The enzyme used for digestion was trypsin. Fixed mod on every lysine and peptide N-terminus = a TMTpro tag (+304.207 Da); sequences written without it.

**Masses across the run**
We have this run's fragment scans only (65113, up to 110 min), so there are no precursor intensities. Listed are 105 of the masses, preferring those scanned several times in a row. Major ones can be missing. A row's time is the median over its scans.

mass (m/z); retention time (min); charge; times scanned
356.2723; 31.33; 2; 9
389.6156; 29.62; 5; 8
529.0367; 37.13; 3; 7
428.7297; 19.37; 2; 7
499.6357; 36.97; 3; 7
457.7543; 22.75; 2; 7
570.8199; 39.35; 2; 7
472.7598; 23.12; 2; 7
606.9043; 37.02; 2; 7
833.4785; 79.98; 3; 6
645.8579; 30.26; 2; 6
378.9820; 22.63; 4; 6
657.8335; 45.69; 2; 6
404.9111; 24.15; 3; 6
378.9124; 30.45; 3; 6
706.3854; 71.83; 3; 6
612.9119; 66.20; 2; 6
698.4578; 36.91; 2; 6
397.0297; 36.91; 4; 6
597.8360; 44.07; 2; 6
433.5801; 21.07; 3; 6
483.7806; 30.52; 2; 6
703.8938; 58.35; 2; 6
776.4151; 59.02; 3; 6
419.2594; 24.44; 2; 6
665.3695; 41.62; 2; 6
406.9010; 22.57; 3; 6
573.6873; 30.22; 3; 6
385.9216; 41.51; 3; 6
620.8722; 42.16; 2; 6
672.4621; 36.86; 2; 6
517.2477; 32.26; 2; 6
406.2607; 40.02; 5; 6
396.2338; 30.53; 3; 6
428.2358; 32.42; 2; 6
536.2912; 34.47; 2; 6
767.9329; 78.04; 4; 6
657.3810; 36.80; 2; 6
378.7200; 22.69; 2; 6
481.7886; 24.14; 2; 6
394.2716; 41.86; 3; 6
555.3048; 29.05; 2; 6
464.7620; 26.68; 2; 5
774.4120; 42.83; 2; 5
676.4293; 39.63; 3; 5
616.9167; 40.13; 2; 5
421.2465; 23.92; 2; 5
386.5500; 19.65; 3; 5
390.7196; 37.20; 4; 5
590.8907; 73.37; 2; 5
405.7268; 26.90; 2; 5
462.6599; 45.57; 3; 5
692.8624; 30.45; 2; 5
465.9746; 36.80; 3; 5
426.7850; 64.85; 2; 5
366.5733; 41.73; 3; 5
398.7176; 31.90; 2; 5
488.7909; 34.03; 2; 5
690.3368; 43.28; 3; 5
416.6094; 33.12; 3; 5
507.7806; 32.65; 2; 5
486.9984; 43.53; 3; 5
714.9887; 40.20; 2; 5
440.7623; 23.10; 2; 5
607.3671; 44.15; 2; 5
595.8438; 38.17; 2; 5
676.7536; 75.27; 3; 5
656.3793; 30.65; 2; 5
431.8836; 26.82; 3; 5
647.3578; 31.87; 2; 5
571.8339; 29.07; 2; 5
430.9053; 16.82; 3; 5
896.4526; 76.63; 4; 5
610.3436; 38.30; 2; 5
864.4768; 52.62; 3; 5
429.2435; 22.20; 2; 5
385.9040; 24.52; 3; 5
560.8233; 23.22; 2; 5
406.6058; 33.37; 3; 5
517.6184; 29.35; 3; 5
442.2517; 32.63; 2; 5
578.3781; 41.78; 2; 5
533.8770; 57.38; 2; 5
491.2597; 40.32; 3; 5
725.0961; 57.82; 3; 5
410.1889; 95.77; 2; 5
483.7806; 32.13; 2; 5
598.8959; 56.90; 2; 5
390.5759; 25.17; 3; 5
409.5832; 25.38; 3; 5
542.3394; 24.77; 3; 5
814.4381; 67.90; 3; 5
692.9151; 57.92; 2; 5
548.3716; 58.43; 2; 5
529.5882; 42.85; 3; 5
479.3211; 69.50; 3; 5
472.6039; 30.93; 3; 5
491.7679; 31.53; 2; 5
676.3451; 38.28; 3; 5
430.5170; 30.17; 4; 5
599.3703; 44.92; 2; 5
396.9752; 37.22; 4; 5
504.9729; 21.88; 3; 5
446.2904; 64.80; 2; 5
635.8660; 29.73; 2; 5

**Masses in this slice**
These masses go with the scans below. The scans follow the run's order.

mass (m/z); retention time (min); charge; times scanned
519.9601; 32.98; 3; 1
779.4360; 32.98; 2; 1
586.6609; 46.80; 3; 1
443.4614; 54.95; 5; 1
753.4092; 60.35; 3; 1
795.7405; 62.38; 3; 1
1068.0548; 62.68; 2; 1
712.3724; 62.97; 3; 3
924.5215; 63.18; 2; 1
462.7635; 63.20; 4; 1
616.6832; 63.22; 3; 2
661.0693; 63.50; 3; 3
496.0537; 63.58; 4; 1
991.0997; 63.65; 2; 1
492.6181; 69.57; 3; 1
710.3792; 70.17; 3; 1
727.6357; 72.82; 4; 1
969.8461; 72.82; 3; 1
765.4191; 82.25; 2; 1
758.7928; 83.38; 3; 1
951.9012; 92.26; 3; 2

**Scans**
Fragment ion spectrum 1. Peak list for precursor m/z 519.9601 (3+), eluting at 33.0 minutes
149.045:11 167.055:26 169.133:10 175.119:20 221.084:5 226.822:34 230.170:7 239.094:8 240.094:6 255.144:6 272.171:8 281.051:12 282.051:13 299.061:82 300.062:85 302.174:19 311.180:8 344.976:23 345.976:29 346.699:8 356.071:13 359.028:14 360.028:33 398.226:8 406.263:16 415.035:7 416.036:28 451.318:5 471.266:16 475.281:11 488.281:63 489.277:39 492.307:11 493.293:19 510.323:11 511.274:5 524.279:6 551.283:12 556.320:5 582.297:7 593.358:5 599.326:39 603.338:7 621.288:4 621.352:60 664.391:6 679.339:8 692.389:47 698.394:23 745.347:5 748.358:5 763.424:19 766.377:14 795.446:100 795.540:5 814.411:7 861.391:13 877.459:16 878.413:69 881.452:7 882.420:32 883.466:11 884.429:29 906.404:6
Candidate: TSQAAPVQAQPR
Estimated probability: 99%
Matched peaks: {"175.119": "y1", "255.144": "y2-NH3", "272.171": "y2", "398.226": "y7++", "406.263": "b1", "471.266": "y4", "475.281": "b2-H2O", "493.293": "b2", "524.279": "internal PVQAQ", "582.297": "y5-NH3", "593.358": "a3", "599.326": "y5", "603.338": "b3-H2O", "621.352": "b3", "664.391": "a4", "692.389": "b4", "698.394": "y6", "763.424": "b5", "795.446": "y7"}

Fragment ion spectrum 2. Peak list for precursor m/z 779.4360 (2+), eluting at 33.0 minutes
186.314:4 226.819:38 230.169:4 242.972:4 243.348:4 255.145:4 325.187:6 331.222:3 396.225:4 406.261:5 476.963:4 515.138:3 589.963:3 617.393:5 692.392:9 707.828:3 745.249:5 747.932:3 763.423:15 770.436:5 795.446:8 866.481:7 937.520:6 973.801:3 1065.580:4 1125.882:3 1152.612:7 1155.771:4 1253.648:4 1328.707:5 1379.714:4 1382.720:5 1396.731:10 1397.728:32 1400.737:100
The same neutral mass as scan 1, at another charge and at about the same time. The peaks in common include scan 1's b1, b4, b5 and y7.
Candidate: TSQAAPVQAQPR
Estimated probability: 90%
Matched peaks: {"255.145": "y2-NH3", "325.187": "internal PVQ", "396.225": "internal APVQ", "406.261": "b1", "692.392": "b4", "763.423": "b5", "770.436": "precursor-H2O++", "795.446": "y7", "866.481": "y8", "937.520": "y9", "1065.580": "y10", "1152.612": "y11"}

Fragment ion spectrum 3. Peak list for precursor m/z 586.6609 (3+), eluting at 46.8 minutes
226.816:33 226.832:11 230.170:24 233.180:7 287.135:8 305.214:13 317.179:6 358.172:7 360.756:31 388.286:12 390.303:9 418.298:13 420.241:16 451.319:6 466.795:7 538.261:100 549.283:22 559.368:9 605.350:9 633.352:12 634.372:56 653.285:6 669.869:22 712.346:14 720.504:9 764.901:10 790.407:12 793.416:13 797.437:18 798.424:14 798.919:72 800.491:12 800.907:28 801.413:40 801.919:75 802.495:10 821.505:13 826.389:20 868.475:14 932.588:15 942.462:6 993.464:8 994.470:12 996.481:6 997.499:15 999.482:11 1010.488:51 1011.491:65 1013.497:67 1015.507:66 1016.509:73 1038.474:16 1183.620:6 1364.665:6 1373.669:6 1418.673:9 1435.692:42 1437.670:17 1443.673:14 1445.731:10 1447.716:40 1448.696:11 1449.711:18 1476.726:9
Candidate: DEYNPDKLR
Estimated probability: 90%
Matched peaks: {"305.214": "cleaved tag", "360.756": "y3++", "420.241": "b1", "466.795": "y5++", "549.283": "b2", "605.350": "y7++", "669.869": "y8++", "712.346": "b3", "720.504": "y3", "826.389": "b4", "932.588": "y5", "1038.474": "b6"}
Likely interfering peptide: ITDYAER [z=2] - y4 538.261, b3 634.372, y5 653.285, b4 797.437, b5 868.475

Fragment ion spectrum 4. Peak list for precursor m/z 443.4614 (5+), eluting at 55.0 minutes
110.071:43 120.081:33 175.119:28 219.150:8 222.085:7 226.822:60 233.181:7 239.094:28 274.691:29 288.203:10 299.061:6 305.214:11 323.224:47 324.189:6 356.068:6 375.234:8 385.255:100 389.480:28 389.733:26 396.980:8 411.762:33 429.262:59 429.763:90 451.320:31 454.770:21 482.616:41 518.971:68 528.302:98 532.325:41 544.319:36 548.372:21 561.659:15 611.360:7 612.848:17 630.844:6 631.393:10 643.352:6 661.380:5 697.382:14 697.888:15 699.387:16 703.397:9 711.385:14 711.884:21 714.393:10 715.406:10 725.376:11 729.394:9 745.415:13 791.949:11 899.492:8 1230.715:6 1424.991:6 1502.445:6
Candidate: unknown

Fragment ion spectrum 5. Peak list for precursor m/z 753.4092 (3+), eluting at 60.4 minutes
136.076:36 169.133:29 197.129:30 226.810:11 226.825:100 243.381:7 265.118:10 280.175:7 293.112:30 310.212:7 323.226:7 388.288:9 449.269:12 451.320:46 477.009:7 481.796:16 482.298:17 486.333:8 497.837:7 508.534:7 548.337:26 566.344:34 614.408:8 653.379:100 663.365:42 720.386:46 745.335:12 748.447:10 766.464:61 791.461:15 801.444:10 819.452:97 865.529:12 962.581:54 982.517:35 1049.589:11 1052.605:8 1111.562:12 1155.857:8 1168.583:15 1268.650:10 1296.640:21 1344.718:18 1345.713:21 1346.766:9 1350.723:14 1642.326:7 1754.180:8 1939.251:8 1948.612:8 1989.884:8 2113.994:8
Candidate: GSVN[Deamidated]GVYEGQPVISDK
Estimated probability: 99%
Matched peaks: {"136.076": "immonium Y", "169.133": "internal PV-CO", "197.129": "internal PV", "265.118": "internal YE-CO", "293.112": "internal YE", "310.212": "internal PVI", "449.269": "b2", "451.320": "y1", "481.796": "y6++", "482.298": "y6++ isotope", "548.337": "b3", "566.344": "y2", "653.379": "y3", "663.365": "b4", "720.386": "b5", "748.447": "y4-H2O", "766.464": "y4", "791.461": "a6", "801.444": "b6-H2O", "819.452": "b6", "865.529": "y5", "962.581": "y6", "982.517": "b7", "1111.562": "b8", "1168.583": "b9", "1268.650": "a10", "1296.640": "b10"}

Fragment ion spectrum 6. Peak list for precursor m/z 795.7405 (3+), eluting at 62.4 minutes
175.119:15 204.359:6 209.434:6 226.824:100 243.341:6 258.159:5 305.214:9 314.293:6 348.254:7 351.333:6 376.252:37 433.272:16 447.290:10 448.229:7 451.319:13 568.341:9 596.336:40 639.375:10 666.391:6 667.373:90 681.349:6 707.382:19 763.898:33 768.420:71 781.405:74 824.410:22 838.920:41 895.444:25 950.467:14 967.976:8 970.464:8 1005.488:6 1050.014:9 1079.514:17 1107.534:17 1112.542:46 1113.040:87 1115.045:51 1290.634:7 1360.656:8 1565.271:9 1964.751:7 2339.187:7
Candidate: AAFDDAIAARENEQQYIR
Estimated probability: 99%
Matched peaks: {"175.119": "y1", "305.214": "cleaved tag", "348.254": "a1", "376.252": "b1", "447.290": "b2", "707.382": "y5", "781.405": "y13++", "824.410": "b5", "838.920": "y14++", "895.444": "b6", "950.467": "y7", "967.976": "b15++", "1005.488": "y17++", "1079.514": "y8", "1360.656": "y11-NH3"}

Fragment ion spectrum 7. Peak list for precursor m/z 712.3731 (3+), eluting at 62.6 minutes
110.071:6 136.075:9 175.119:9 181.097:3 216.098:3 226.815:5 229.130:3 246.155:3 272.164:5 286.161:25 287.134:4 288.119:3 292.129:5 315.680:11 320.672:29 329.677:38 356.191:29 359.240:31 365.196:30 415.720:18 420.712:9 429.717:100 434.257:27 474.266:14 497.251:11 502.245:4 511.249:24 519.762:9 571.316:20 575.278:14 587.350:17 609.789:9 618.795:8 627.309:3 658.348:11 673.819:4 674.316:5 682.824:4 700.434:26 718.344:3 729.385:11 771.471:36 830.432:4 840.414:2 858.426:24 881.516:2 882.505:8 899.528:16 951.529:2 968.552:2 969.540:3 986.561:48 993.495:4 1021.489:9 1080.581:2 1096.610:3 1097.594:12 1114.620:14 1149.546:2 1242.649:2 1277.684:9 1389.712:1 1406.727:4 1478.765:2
Candidate: EHSAEYQSQALIDLAR
Estimated probability: 99%
Matched peaks: {"110.071": "immonium H", "136.075": "immonium Y", "175.119": "y1", "216.098": "internal QS", "229.130": "y2-NH3", "246.155": "y2", "286.161": "b2++", "287.134": "internal SQA", "288.119": "internal SAE", "292.129": "internal YQ", "320.672": "b3-H2O++", "329.677": "b3++", "356.191": "b4-H2O++", "359.240": "y3", "365.196": "b4++", "420.712": "b5-H2O++", "429.717": "b5++", "434.257": "b1", "474.266": "y4", "502.245": "b6-H2O++", "511.249": "b6++", "571.316": "b2", "575.278": "b7++", "587.350": "y5", "609.789": "b8-H2O++", "618.795": "b8++", "658.348": "b3", "673.819": "b9-H2O++", "674.316": "b9-NH3++", "682.824": "b9++", "700.434": "y6", "718.344": "b10++", "729.385": "b4", "771.471": "y7", "830.432": "a5", "840.414": "b5-H2O", "858.426": "b5", "881.516": "y8-H2O", "882.505": "y8-NH3", "899.528": "y8", "968.552": "y9-H2O", "969.540": "y9-NH3", "986.561": "y9", "993.495": "a6", "1021.489": "b6", "1096.610": "y10-H2O", "1097.594": "y10-NH3", "1114.620": "y10", "1149.546": "b7", "1277.684": "y11", "1406.727": "y12"}

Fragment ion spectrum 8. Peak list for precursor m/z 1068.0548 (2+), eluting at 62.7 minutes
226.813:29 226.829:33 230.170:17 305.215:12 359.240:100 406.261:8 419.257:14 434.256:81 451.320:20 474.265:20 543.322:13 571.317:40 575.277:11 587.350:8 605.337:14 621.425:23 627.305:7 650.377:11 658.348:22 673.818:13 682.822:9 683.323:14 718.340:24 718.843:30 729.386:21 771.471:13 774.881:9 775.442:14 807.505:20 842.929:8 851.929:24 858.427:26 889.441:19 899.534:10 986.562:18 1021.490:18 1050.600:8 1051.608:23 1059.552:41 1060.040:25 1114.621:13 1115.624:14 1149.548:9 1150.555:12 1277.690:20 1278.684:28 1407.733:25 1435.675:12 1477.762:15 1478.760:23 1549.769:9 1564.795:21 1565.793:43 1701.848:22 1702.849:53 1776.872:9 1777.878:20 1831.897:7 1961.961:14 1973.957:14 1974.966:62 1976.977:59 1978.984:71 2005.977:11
Same neutral mass as scan 7, at another charge and at about the same time. The peaks in common include scan 7's y3, y4, y5, y7, y8, y9, y10 and y11.
Candidate: EHSAEYQSQALIDLAR
Estimated probability: 99%
Matched peaks: {"305.215": "cleaved tag", "359.240": "y3", "406.261": "a1", "434.256": "b1", "474.265": "y4", "543.322": "a2", "571.317": "b2", "587.350": "y5", "658.348": "b3", "673.818": "b9-H2O++", "682.822": "b9++", "683.323": "b9++ isotope", "718.340": "b10++", "718.843": "b10++ isotope", "729.386": "b4", "771.471": "y7", "774.881": "b11++", "858.427": "b5", "899.534": "y8", "986.562": "y9", "1021.490": "b6", "1114.621": "y10", "1115.624": "y10 isotope", "1149.548": "b7", "1150.555": "b7 isotope", "1277.690": "y11", "1278.684": "y11 isotope", "1435.675": "b10", "1477.762": "y13", "1478.760": "y13 isotope", "1564.795": "y14", "1701.848": "y15", "1776.872": "b13"}

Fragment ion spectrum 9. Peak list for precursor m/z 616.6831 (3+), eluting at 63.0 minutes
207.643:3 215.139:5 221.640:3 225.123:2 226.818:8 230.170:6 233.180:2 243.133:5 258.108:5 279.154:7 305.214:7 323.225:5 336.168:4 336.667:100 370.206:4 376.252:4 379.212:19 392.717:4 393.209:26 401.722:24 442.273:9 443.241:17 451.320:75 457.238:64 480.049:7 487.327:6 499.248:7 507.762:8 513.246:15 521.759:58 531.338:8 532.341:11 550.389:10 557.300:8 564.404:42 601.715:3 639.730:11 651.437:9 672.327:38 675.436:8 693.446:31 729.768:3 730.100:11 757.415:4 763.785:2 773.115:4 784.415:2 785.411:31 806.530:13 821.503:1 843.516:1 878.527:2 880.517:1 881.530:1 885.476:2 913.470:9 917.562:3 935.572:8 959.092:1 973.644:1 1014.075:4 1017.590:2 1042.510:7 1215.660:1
Candidate: HDDLQELELK
Estimated probability: 99%
Matched peaks: {"215.139": "internal EL-CO", "221.640": "b1++", "225.123": "internal EL-H2O", "243.133": "internal EL", "258.108": "internal QE", "279.154": "b2++", "305.214": "cleaved tag", "336.667": "b3++", "393.209": "b4++", "442.273": "b1", "451.320": "y1", "457.238": "b5++", "513.246": "b6-NH3++", "521.759": "b6++", "557.300": "b2", "564.404": "y2", "672.327": "b3", "675.436": "y3-H2O", "693.446": "y3", "757.415": "a4", "785.411": "b4", "806.530": "y4", "885.476": "a5", "913.470": "b5", "917.562": "y5-H2O", "935.572": "y5", "1042.510": "b6"}

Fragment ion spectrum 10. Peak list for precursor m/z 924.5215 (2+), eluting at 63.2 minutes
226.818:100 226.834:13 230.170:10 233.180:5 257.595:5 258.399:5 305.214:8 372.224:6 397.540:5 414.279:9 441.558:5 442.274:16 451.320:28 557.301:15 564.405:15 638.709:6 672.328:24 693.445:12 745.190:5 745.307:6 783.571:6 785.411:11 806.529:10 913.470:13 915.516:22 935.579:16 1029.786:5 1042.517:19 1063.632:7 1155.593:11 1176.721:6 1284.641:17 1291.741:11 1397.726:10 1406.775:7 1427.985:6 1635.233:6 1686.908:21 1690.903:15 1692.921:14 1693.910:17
The same neutral mass as scan 9, in a different charge state and at about the same time. Recurring here: that scan's b4, b5, b6, y1, y2, y3, y4 and y5.
Candidate: HDDLQELELK
Estimated probability: 99%
Matched peaks: {"305.214": "cleaved tag", "414.279": "a1", "442.274": "b1", "451.320": "y1", "557.301": "b2", "564.405": "y2", "672.328": "b3", "693.445": "y3", "785.411": "b4", "806.529": "y4", "913.470": "b5", "915.516": "precursor-H2O++", "935.579": "y5", "1042.517": "b6", "1063.632": "y6", "1155.593": "b7", "1176.721": "y7", "1284.641": "b8", "1291.741": "y8", "1397.726": "b9", "1406.775": "y9"}

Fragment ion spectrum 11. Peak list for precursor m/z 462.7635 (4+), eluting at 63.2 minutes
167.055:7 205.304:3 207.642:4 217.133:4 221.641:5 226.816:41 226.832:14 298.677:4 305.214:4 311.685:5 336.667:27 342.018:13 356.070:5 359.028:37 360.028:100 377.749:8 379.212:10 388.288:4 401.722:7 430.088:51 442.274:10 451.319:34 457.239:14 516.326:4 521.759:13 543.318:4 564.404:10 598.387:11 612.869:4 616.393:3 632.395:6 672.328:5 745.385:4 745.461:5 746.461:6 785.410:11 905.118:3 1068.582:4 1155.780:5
Same neutral mass as scan 9, in a different charge state and at about the same time. Recurring here: that scan's b1++, b3, b3++, b4, b5++, b6++, y1 and y2.
Candidate: HDDLQELELK
Estimated probability: 99%
Matched peaks: {"221.641": "b1++", "305.214": "cleaved tag", "336.667": "b3++", "442.274": "b1", "451.319": "y1", "457.239": "b5++", "521.759": "b6++", "564.404": "y2", "672.328": "b3", "785.410": "b4"}

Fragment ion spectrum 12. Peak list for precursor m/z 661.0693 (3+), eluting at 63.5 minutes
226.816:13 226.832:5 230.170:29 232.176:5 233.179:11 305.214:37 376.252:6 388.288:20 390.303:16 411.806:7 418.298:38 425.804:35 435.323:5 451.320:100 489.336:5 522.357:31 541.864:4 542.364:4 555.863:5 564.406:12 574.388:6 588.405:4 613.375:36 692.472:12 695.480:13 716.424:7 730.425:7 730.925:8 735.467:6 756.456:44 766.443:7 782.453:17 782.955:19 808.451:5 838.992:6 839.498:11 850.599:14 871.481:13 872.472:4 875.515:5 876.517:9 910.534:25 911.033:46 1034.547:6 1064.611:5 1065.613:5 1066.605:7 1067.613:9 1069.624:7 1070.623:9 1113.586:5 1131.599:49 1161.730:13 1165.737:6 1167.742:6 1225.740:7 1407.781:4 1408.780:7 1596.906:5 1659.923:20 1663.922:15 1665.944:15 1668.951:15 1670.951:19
Candidate: IKPYDSFAK
Estimated probability: 99%
Matched peaks: {"305.214": "cleaved tag", "390.303": "a1", "418.298": "b1", "425.804": "b2++", "451.320": "y1", "522.357": "y2", "555.863": "b4++", "613.375": "b5++", "730.425": "b7++", "730.925": "b7++ isotope", "756.456": "y4", "782.453": "y8++", "782.955": "y8++ isotope", "808.451": "internal KPYD", "850.599": "b2", "871.481": "y5", "1034.547": "y6", "1113.586": "y7-H2O", "1131.599": "y7", "1225.740": "b5"}

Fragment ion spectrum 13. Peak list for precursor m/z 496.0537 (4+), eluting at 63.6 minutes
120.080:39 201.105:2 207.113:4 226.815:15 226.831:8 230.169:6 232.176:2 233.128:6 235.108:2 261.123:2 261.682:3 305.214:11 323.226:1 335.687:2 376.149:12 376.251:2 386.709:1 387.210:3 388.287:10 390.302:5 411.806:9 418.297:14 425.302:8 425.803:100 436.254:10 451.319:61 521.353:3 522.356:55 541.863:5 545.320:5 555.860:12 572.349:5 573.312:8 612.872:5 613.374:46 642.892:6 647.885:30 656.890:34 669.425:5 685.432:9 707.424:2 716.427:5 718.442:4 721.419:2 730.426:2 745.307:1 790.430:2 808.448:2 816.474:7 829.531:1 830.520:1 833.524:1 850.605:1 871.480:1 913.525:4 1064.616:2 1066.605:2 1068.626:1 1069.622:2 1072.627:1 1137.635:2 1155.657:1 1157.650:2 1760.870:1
The same neutral mass as scan 12, at another charge and at about the same time. Recurring here: that scan's b2, b2++, b4++, b5++, b7++, y1, y2 and y5.
Candidate: IKPYDSFAK
Estimated probability: 99%
Matched peaks: {"120.080": "immonium F", "207.113": "internal SF-CO", "233.128": "internal PY-CO", "235.108": "internal SF", "261.123": "internal PY", "261.682": "y2++", "305.214": "cleaved tag", "376.149": "internal PYD", "390.302": "a1", "418.297": "b1", "425.803": "b2++", "451.319": "y1", "522.356": "y2", "555.860": "b4++", "613.374": "b5++", "647.885": "b6-H2O++", "656.890": "b6++", "669.425": "y3", "721.419": "b7-H2O++", "730.426": "b7++", "808.448": "internal KPYD", "850.605": "b2", "871.480": "y5"}
Likely interfering peptide: MHPMLNIAVR [z=3] - y5 572.349, b2 573.312, y6 685.432, y7 816.474, y8 913.525

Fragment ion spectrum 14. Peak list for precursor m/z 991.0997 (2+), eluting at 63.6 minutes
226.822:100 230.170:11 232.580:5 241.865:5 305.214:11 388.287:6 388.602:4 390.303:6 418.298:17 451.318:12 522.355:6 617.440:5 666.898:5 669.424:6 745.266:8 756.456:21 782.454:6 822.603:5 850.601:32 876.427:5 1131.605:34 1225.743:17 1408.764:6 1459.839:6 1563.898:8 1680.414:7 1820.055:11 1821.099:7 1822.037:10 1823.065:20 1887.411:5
Same neutral mass as scan 13, at another charge and at about the same time. Recurring here: scan 13's b1, b2, y1, y2 and y3.
Candidate: IKPYDSFAK
Estimated probability: 99%
Matched peaks: {"305.214": "cleaved tag", "390.303": "a1", "418.298": "b1", "451.318": "y1", "522.355": "y2", "669.424": "y3", "756.456": "y4", "782.454": "y8++", "822.603": "a2", "850.601": "b2", "1131.605": "y7", "1225.743": "b5", "1459.839": "b7", "1563.898": "y8"}

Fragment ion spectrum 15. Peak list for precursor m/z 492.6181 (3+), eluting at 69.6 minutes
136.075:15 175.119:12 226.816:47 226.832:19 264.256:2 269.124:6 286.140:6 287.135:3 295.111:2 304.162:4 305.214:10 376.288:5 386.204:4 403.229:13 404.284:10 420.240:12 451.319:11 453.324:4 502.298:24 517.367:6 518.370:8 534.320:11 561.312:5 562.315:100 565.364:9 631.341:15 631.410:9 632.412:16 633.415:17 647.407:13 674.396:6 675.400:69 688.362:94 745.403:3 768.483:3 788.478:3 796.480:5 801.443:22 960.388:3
Candidate: DAALIGEVVER
Estimated probability: 99%
Matched peaks: {"175.119": "y1", "286.140": "internal GEV", "287.135": "y2-NH3", "304.162": "y2", "305.214": "cleaved tag", "386.204": "y3-NH3", "403.229": "y3", "420.240": "b1", "502.298": "y4", "534.320": "a3", "562.315": "b3", "631.341": "y5", "647.407": "a4", "675.400": "b4", "688.362": "y6", "788.478": "b5", "801.443": "y7"}

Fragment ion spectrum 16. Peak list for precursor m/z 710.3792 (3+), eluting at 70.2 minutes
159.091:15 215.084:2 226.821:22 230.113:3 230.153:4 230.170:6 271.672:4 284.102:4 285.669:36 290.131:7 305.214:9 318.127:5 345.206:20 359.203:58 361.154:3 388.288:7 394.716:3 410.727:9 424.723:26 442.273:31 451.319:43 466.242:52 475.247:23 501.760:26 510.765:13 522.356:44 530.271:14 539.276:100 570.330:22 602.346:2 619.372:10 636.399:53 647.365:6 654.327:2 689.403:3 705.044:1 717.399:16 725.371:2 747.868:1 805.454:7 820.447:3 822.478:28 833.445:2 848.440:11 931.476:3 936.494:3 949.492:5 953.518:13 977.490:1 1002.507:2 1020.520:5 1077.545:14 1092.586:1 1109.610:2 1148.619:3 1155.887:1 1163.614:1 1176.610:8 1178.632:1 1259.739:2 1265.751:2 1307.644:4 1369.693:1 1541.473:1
Candidate: HQFMTAGVMWNAK
Estimated probability: 99%
Matched peaks: {"159.091": "immonium W", "230.113": "internal TAG", "285.669": "b2++", "290.131": "internal MW-CO", "305.214": "cleaved tag", "318.127": "internal MW", "359.203": "b3++", "361.154": "internal MTAG", "424.723": "b4++", "442.273": "b1", "451.319": "y1", "466.242": "b5-H2O++", "475.247": "b5++", "501.760": "b6-H2O++", "510.765": "b6++", "522.356": "y2", "530.271": "b7-H2O++", "539.276": "b7++", "570.330": "b2", "619.372": "y3-NH3", "636.399": "y3", "654.327": "b9++", "689.403": "a3", "717.399": "b3", "805.454": "y4-NH3", "820.447": "a4", "822.478": "y4", "848.440": "b4", "931.476": "b5-H2O", "936.494": "y5-NH3", "949.492": "b5", "953.518": "y5", "1002.507": "b6-H2O", "1020.520": "b6", "1077.545": "b7", "1092.586": "y7-NH3", "1109.610": "y7", "1148.619": "a8", "1163.614": "y8-NH3", "1176.610": "b8", "1307.644": "b9"}

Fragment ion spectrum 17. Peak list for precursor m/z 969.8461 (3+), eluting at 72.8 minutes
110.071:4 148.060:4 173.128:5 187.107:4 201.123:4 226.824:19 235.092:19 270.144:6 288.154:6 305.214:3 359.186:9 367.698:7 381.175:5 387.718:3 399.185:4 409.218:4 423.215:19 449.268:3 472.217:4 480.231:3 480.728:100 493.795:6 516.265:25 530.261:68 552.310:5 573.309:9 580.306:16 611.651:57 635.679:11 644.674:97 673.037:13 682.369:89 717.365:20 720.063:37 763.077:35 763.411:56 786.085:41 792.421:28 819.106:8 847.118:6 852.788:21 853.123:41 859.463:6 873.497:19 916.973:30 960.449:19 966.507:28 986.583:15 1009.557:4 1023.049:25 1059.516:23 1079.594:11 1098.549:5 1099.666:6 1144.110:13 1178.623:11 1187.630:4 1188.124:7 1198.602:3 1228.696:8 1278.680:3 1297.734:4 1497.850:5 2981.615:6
Candidate: SGMHQDVPKEDVIIESVTVSE
Estimated probability: 99%
Matched peaks: {"110.071": "immonium H", "148.060": "y1", "235.092": "y2", "270.144": "internal SVT-H2O", "288.154": "internal SVT", "305.214": "cleaved tag", "359.186": "b4++", "423.215": "b5++", "449.268": "b2", "472.217": "b6-NH3++", "480.728": "b6++", "516.265": "y5-H2O", "530.261": "b7++", "552.310": "a3", "580.306": "b3", "717.365": "b4", "859.463": "b10++", "873.497": "internal PKEDV", "916.973": "b11++", "960.449": "b6", "966.507": "b12++", "986.583": "internal PKEDVI", "1023.049": "b13++", "1059.516": "b7", "1079.594": "b14++", "1144.110": "b15++", "1178.623": "b16-H2O++", "1187.630": "b16++", "1188.124": "b16++ isotope", "1278.680": "b18-H2O++"}

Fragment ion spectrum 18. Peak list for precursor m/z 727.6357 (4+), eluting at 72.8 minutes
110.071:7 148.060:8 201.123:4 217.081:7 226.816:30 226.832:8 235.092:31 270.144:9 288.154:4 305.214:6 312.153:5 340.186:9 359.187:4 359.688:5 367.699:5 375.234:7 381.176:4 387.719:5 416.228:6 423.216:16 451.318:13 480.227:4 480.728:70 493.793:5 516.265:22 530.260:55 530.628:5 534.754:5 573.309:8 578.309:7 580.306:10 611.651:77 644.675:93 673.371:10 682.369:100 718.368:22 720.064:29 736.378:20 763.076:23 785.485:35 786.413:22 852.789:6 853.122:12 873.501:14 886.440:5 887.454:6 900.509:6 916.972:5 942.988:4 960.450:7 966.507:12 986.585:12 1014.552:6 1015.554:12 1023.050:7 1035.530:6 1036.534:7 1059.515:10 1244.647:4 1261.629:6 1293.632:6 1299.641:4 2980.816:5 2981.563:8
Same neutral mass as scan 17, at another charge and at about the same time. The peaks in common include scan 17's b6++, b7, b7++, b11++, b12++, b13++, y1 and y2.
Candidate: SGMHQDVPKEDVIIESVTVSE
Estimated probability: 99%
Matched peaks: {"110.071": "immonium H", "148.060": "y1", "201.123": "internal VT", "217.081": "y2-H2O", "235.092": "y2", "270.144": "internal SVT-H2O", "288.154": "internal SVT", "305.214": "cleaved tag", "312.153": "internal DVP", "359.187": "b4++", "423.216": "b5++", "480.728": "b6++", "516.265": "y5-H2O", "530.260": "b7++", "573.309": "b10+++", "580.306": "b3", "611.651": "b11+++", "644.675": "b12+++", "682.369": "b13+++", "720.064": "b14+++", "763.076": "b15+++", "873.501": "internal PKEDV", "916.972": "b11++", "960.450": "b6", "966.507": "b12++", "986.585": "internal PKEDVI", "1023.050": "b13++", "1059.515": "b7"}
Likely interfering peptide: SADASLADMNDPSLITVR [z=3] - y3 375.234, b3 578.309, b5 736.378, y7 785.485, y8 900.509, y9 1014.552, b8 1035.530

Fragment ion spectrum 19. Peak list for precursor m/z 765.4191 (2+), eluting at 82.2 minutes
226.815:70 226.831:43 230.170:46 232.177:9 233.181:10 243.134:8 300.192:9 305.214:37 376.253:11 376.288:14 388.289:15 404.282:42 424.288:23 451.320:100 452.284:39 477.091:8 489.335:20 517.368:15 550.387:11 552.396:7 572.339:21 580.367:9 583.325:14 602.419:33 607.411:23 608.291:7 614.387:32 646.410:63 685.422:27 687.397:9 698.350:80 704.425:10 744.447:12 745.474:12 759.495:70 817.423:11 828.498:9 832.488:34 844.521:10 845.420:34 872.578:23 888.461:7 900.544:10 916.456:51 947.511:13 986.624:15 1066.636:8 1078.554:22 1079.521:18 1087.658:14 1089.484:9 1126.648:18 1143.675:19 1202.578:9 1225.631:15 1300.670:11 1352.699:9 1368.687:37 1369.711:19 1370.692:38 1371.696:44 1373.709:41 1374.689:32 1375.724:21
Candidate: FMDFAYK
Estimated probability: 99%
Matched peaks: {"305.214": "cleaved tag", "424.288": "a1", "451.320": "y1", "452.284": "b1", "583.325": "b2", "614.387": "y2", "685.422": "y3", "698.350": "b3", "817.423": "a4", "832.488": "y4", "845.420": "b4", "888.461": "a5", "916.456": "b5", "947.511": "y5", "1078.554": "y6", "1079.521": "b6"}

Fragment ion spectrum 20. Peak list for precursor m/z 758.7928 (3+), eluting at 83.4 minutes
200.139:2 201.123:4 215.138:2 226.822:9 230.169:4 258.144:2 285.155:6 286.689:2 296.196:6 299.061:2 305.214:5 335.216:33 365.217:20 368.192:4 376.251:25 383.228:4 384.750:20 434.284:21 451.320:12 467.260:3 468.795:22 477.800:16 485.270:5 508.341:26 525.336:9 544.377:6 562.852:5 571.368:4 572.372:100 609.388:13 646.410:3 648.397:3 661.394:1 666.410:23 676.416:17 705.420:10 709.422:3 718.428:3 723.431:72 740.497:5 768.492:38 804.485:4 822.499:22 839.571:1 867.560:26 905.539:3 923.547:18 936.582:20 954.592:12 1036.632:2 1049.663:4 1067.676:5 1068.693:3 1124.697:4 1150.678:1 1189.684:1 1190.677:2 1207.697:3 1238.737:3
Candidate: APVPVVSIGNLTVGGTGK
Estimated probability: 99%
Matched peaks: {"201.123": "internal SI", "215.138": "internal LT", "258.144": "internal SIG", "285.155": "internal IGN", "296.196": "y3-H2O++", "305.214": "cleaved tag", "376.251": "b1", "383.228": "internal PVVS", "451.320": "y1", "508.341": "y2", "544.377": "a3", "572.372": "b3", "609.388": "y3", "648.397": "y4-H2O", "666.410": "y4", "705.420": "y5-H2O", "723.431": "y5", "740.497": "a5", "768.492": "b5", "804.485": "y6-H2O", "822.499": "y6", "839.571": "a6", "867.560": "b6", "905.539": "y7-H2O", "923.547": "y7", "936.582": "b7-H2O", "954.592": "b7", "1036.632": "y8", "1049.663": "b8-H2O", "1067.676": "b8", "1124.697": "b9", "1150.678": "y9", "1189.684": "y10-H2O", "1190.677": "y10-NH3", "1207.697": "y10", "1238.737": "b10"}

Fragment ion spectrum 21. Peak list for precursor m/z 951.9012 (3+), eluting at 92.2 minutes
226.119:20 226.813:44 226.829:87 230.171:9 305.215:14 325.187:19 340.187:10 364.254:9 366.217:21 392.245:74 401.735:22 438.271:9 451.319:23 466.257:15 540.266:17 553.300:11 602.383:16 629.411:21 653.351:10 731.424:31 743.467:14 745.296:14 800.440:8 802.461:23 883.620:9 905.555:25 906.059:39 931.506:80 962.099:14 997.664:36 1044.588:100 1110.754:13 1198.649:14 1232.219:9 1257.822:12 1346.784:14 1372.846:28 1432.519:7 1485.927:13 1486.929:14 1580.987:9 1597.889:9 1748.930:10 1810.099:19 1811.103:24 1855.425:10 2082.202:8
Candidate: SPLEAELPQVLDFLNKK
Estimated probability: 99%
Matched peaks: {"226.119": "internal PQ", "305.215": "cleaved tag", "325.187": "internal PQV", "340.187": "internal PLE", "364.254": "a1", "392.245": "b1", "438.271": "internal LPQV", "451.319": "y1", "540.266": "internal PLEAE", "553.300": "internal PQVLD", "602.383": "b3", "629.411": "y5++", "653.351": "internal PLEAEL", "731.424": "b4", "743.467": "y7++", "802.461": "b5", "883.620": "y2", "905.555": "y10++", "906.059": "y10++ isotope", "931.506": "b6", "962.099": "y11++", "997.664": "y3", "1044.588": "b7", "1110.754": "y4", "1257.822": "y5", "1372.846": "y6", "1485.927": "y7", "1486.929": "y7 isotope", "1810.099": "y10", "1811.103": "y10 isotope"}

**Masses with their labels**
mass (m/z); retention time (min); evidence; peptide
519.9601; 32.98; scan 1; TSQAAPVQAQPR
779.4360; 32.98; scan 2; TSQAAPVQAQPR
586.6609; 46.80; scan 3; DEYNPDKLR
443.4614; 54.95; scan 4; not assigned
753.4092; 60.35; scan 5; GSVN[Deamidated]GVYEGQPVISDK
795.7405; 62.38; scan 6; AAFDDAIAARENEQQYIR
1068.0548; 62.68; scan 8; EHSAEYQSQALIDLAR
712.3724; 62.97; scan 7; EHSAEYQSQALIDLAR
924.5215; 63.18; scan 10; HDDLQELELK
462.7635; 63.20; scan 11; HDDLQELELK
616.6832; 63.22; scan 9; HDDLQELELK
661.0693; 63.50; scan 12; IKPYDSFAK
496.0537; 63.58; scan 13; IKPYDSFAK
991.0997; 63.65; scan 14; IKPYDSFAK
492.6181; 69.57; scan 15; DAALIGEVVER
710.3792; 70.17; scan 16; HQFMTAGVMWNAK
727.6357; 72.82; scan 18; SGMHQDVPKEDVIIESVTVSE
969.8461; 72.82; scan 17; SGMHQDVPKEDVIIESVTVSE
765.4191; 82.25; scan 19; FMDFAYK
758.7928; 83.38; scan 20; APVPVVSIGNLTVGGTGK
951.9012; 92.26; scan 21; SPLEAELPQVLDFLNKK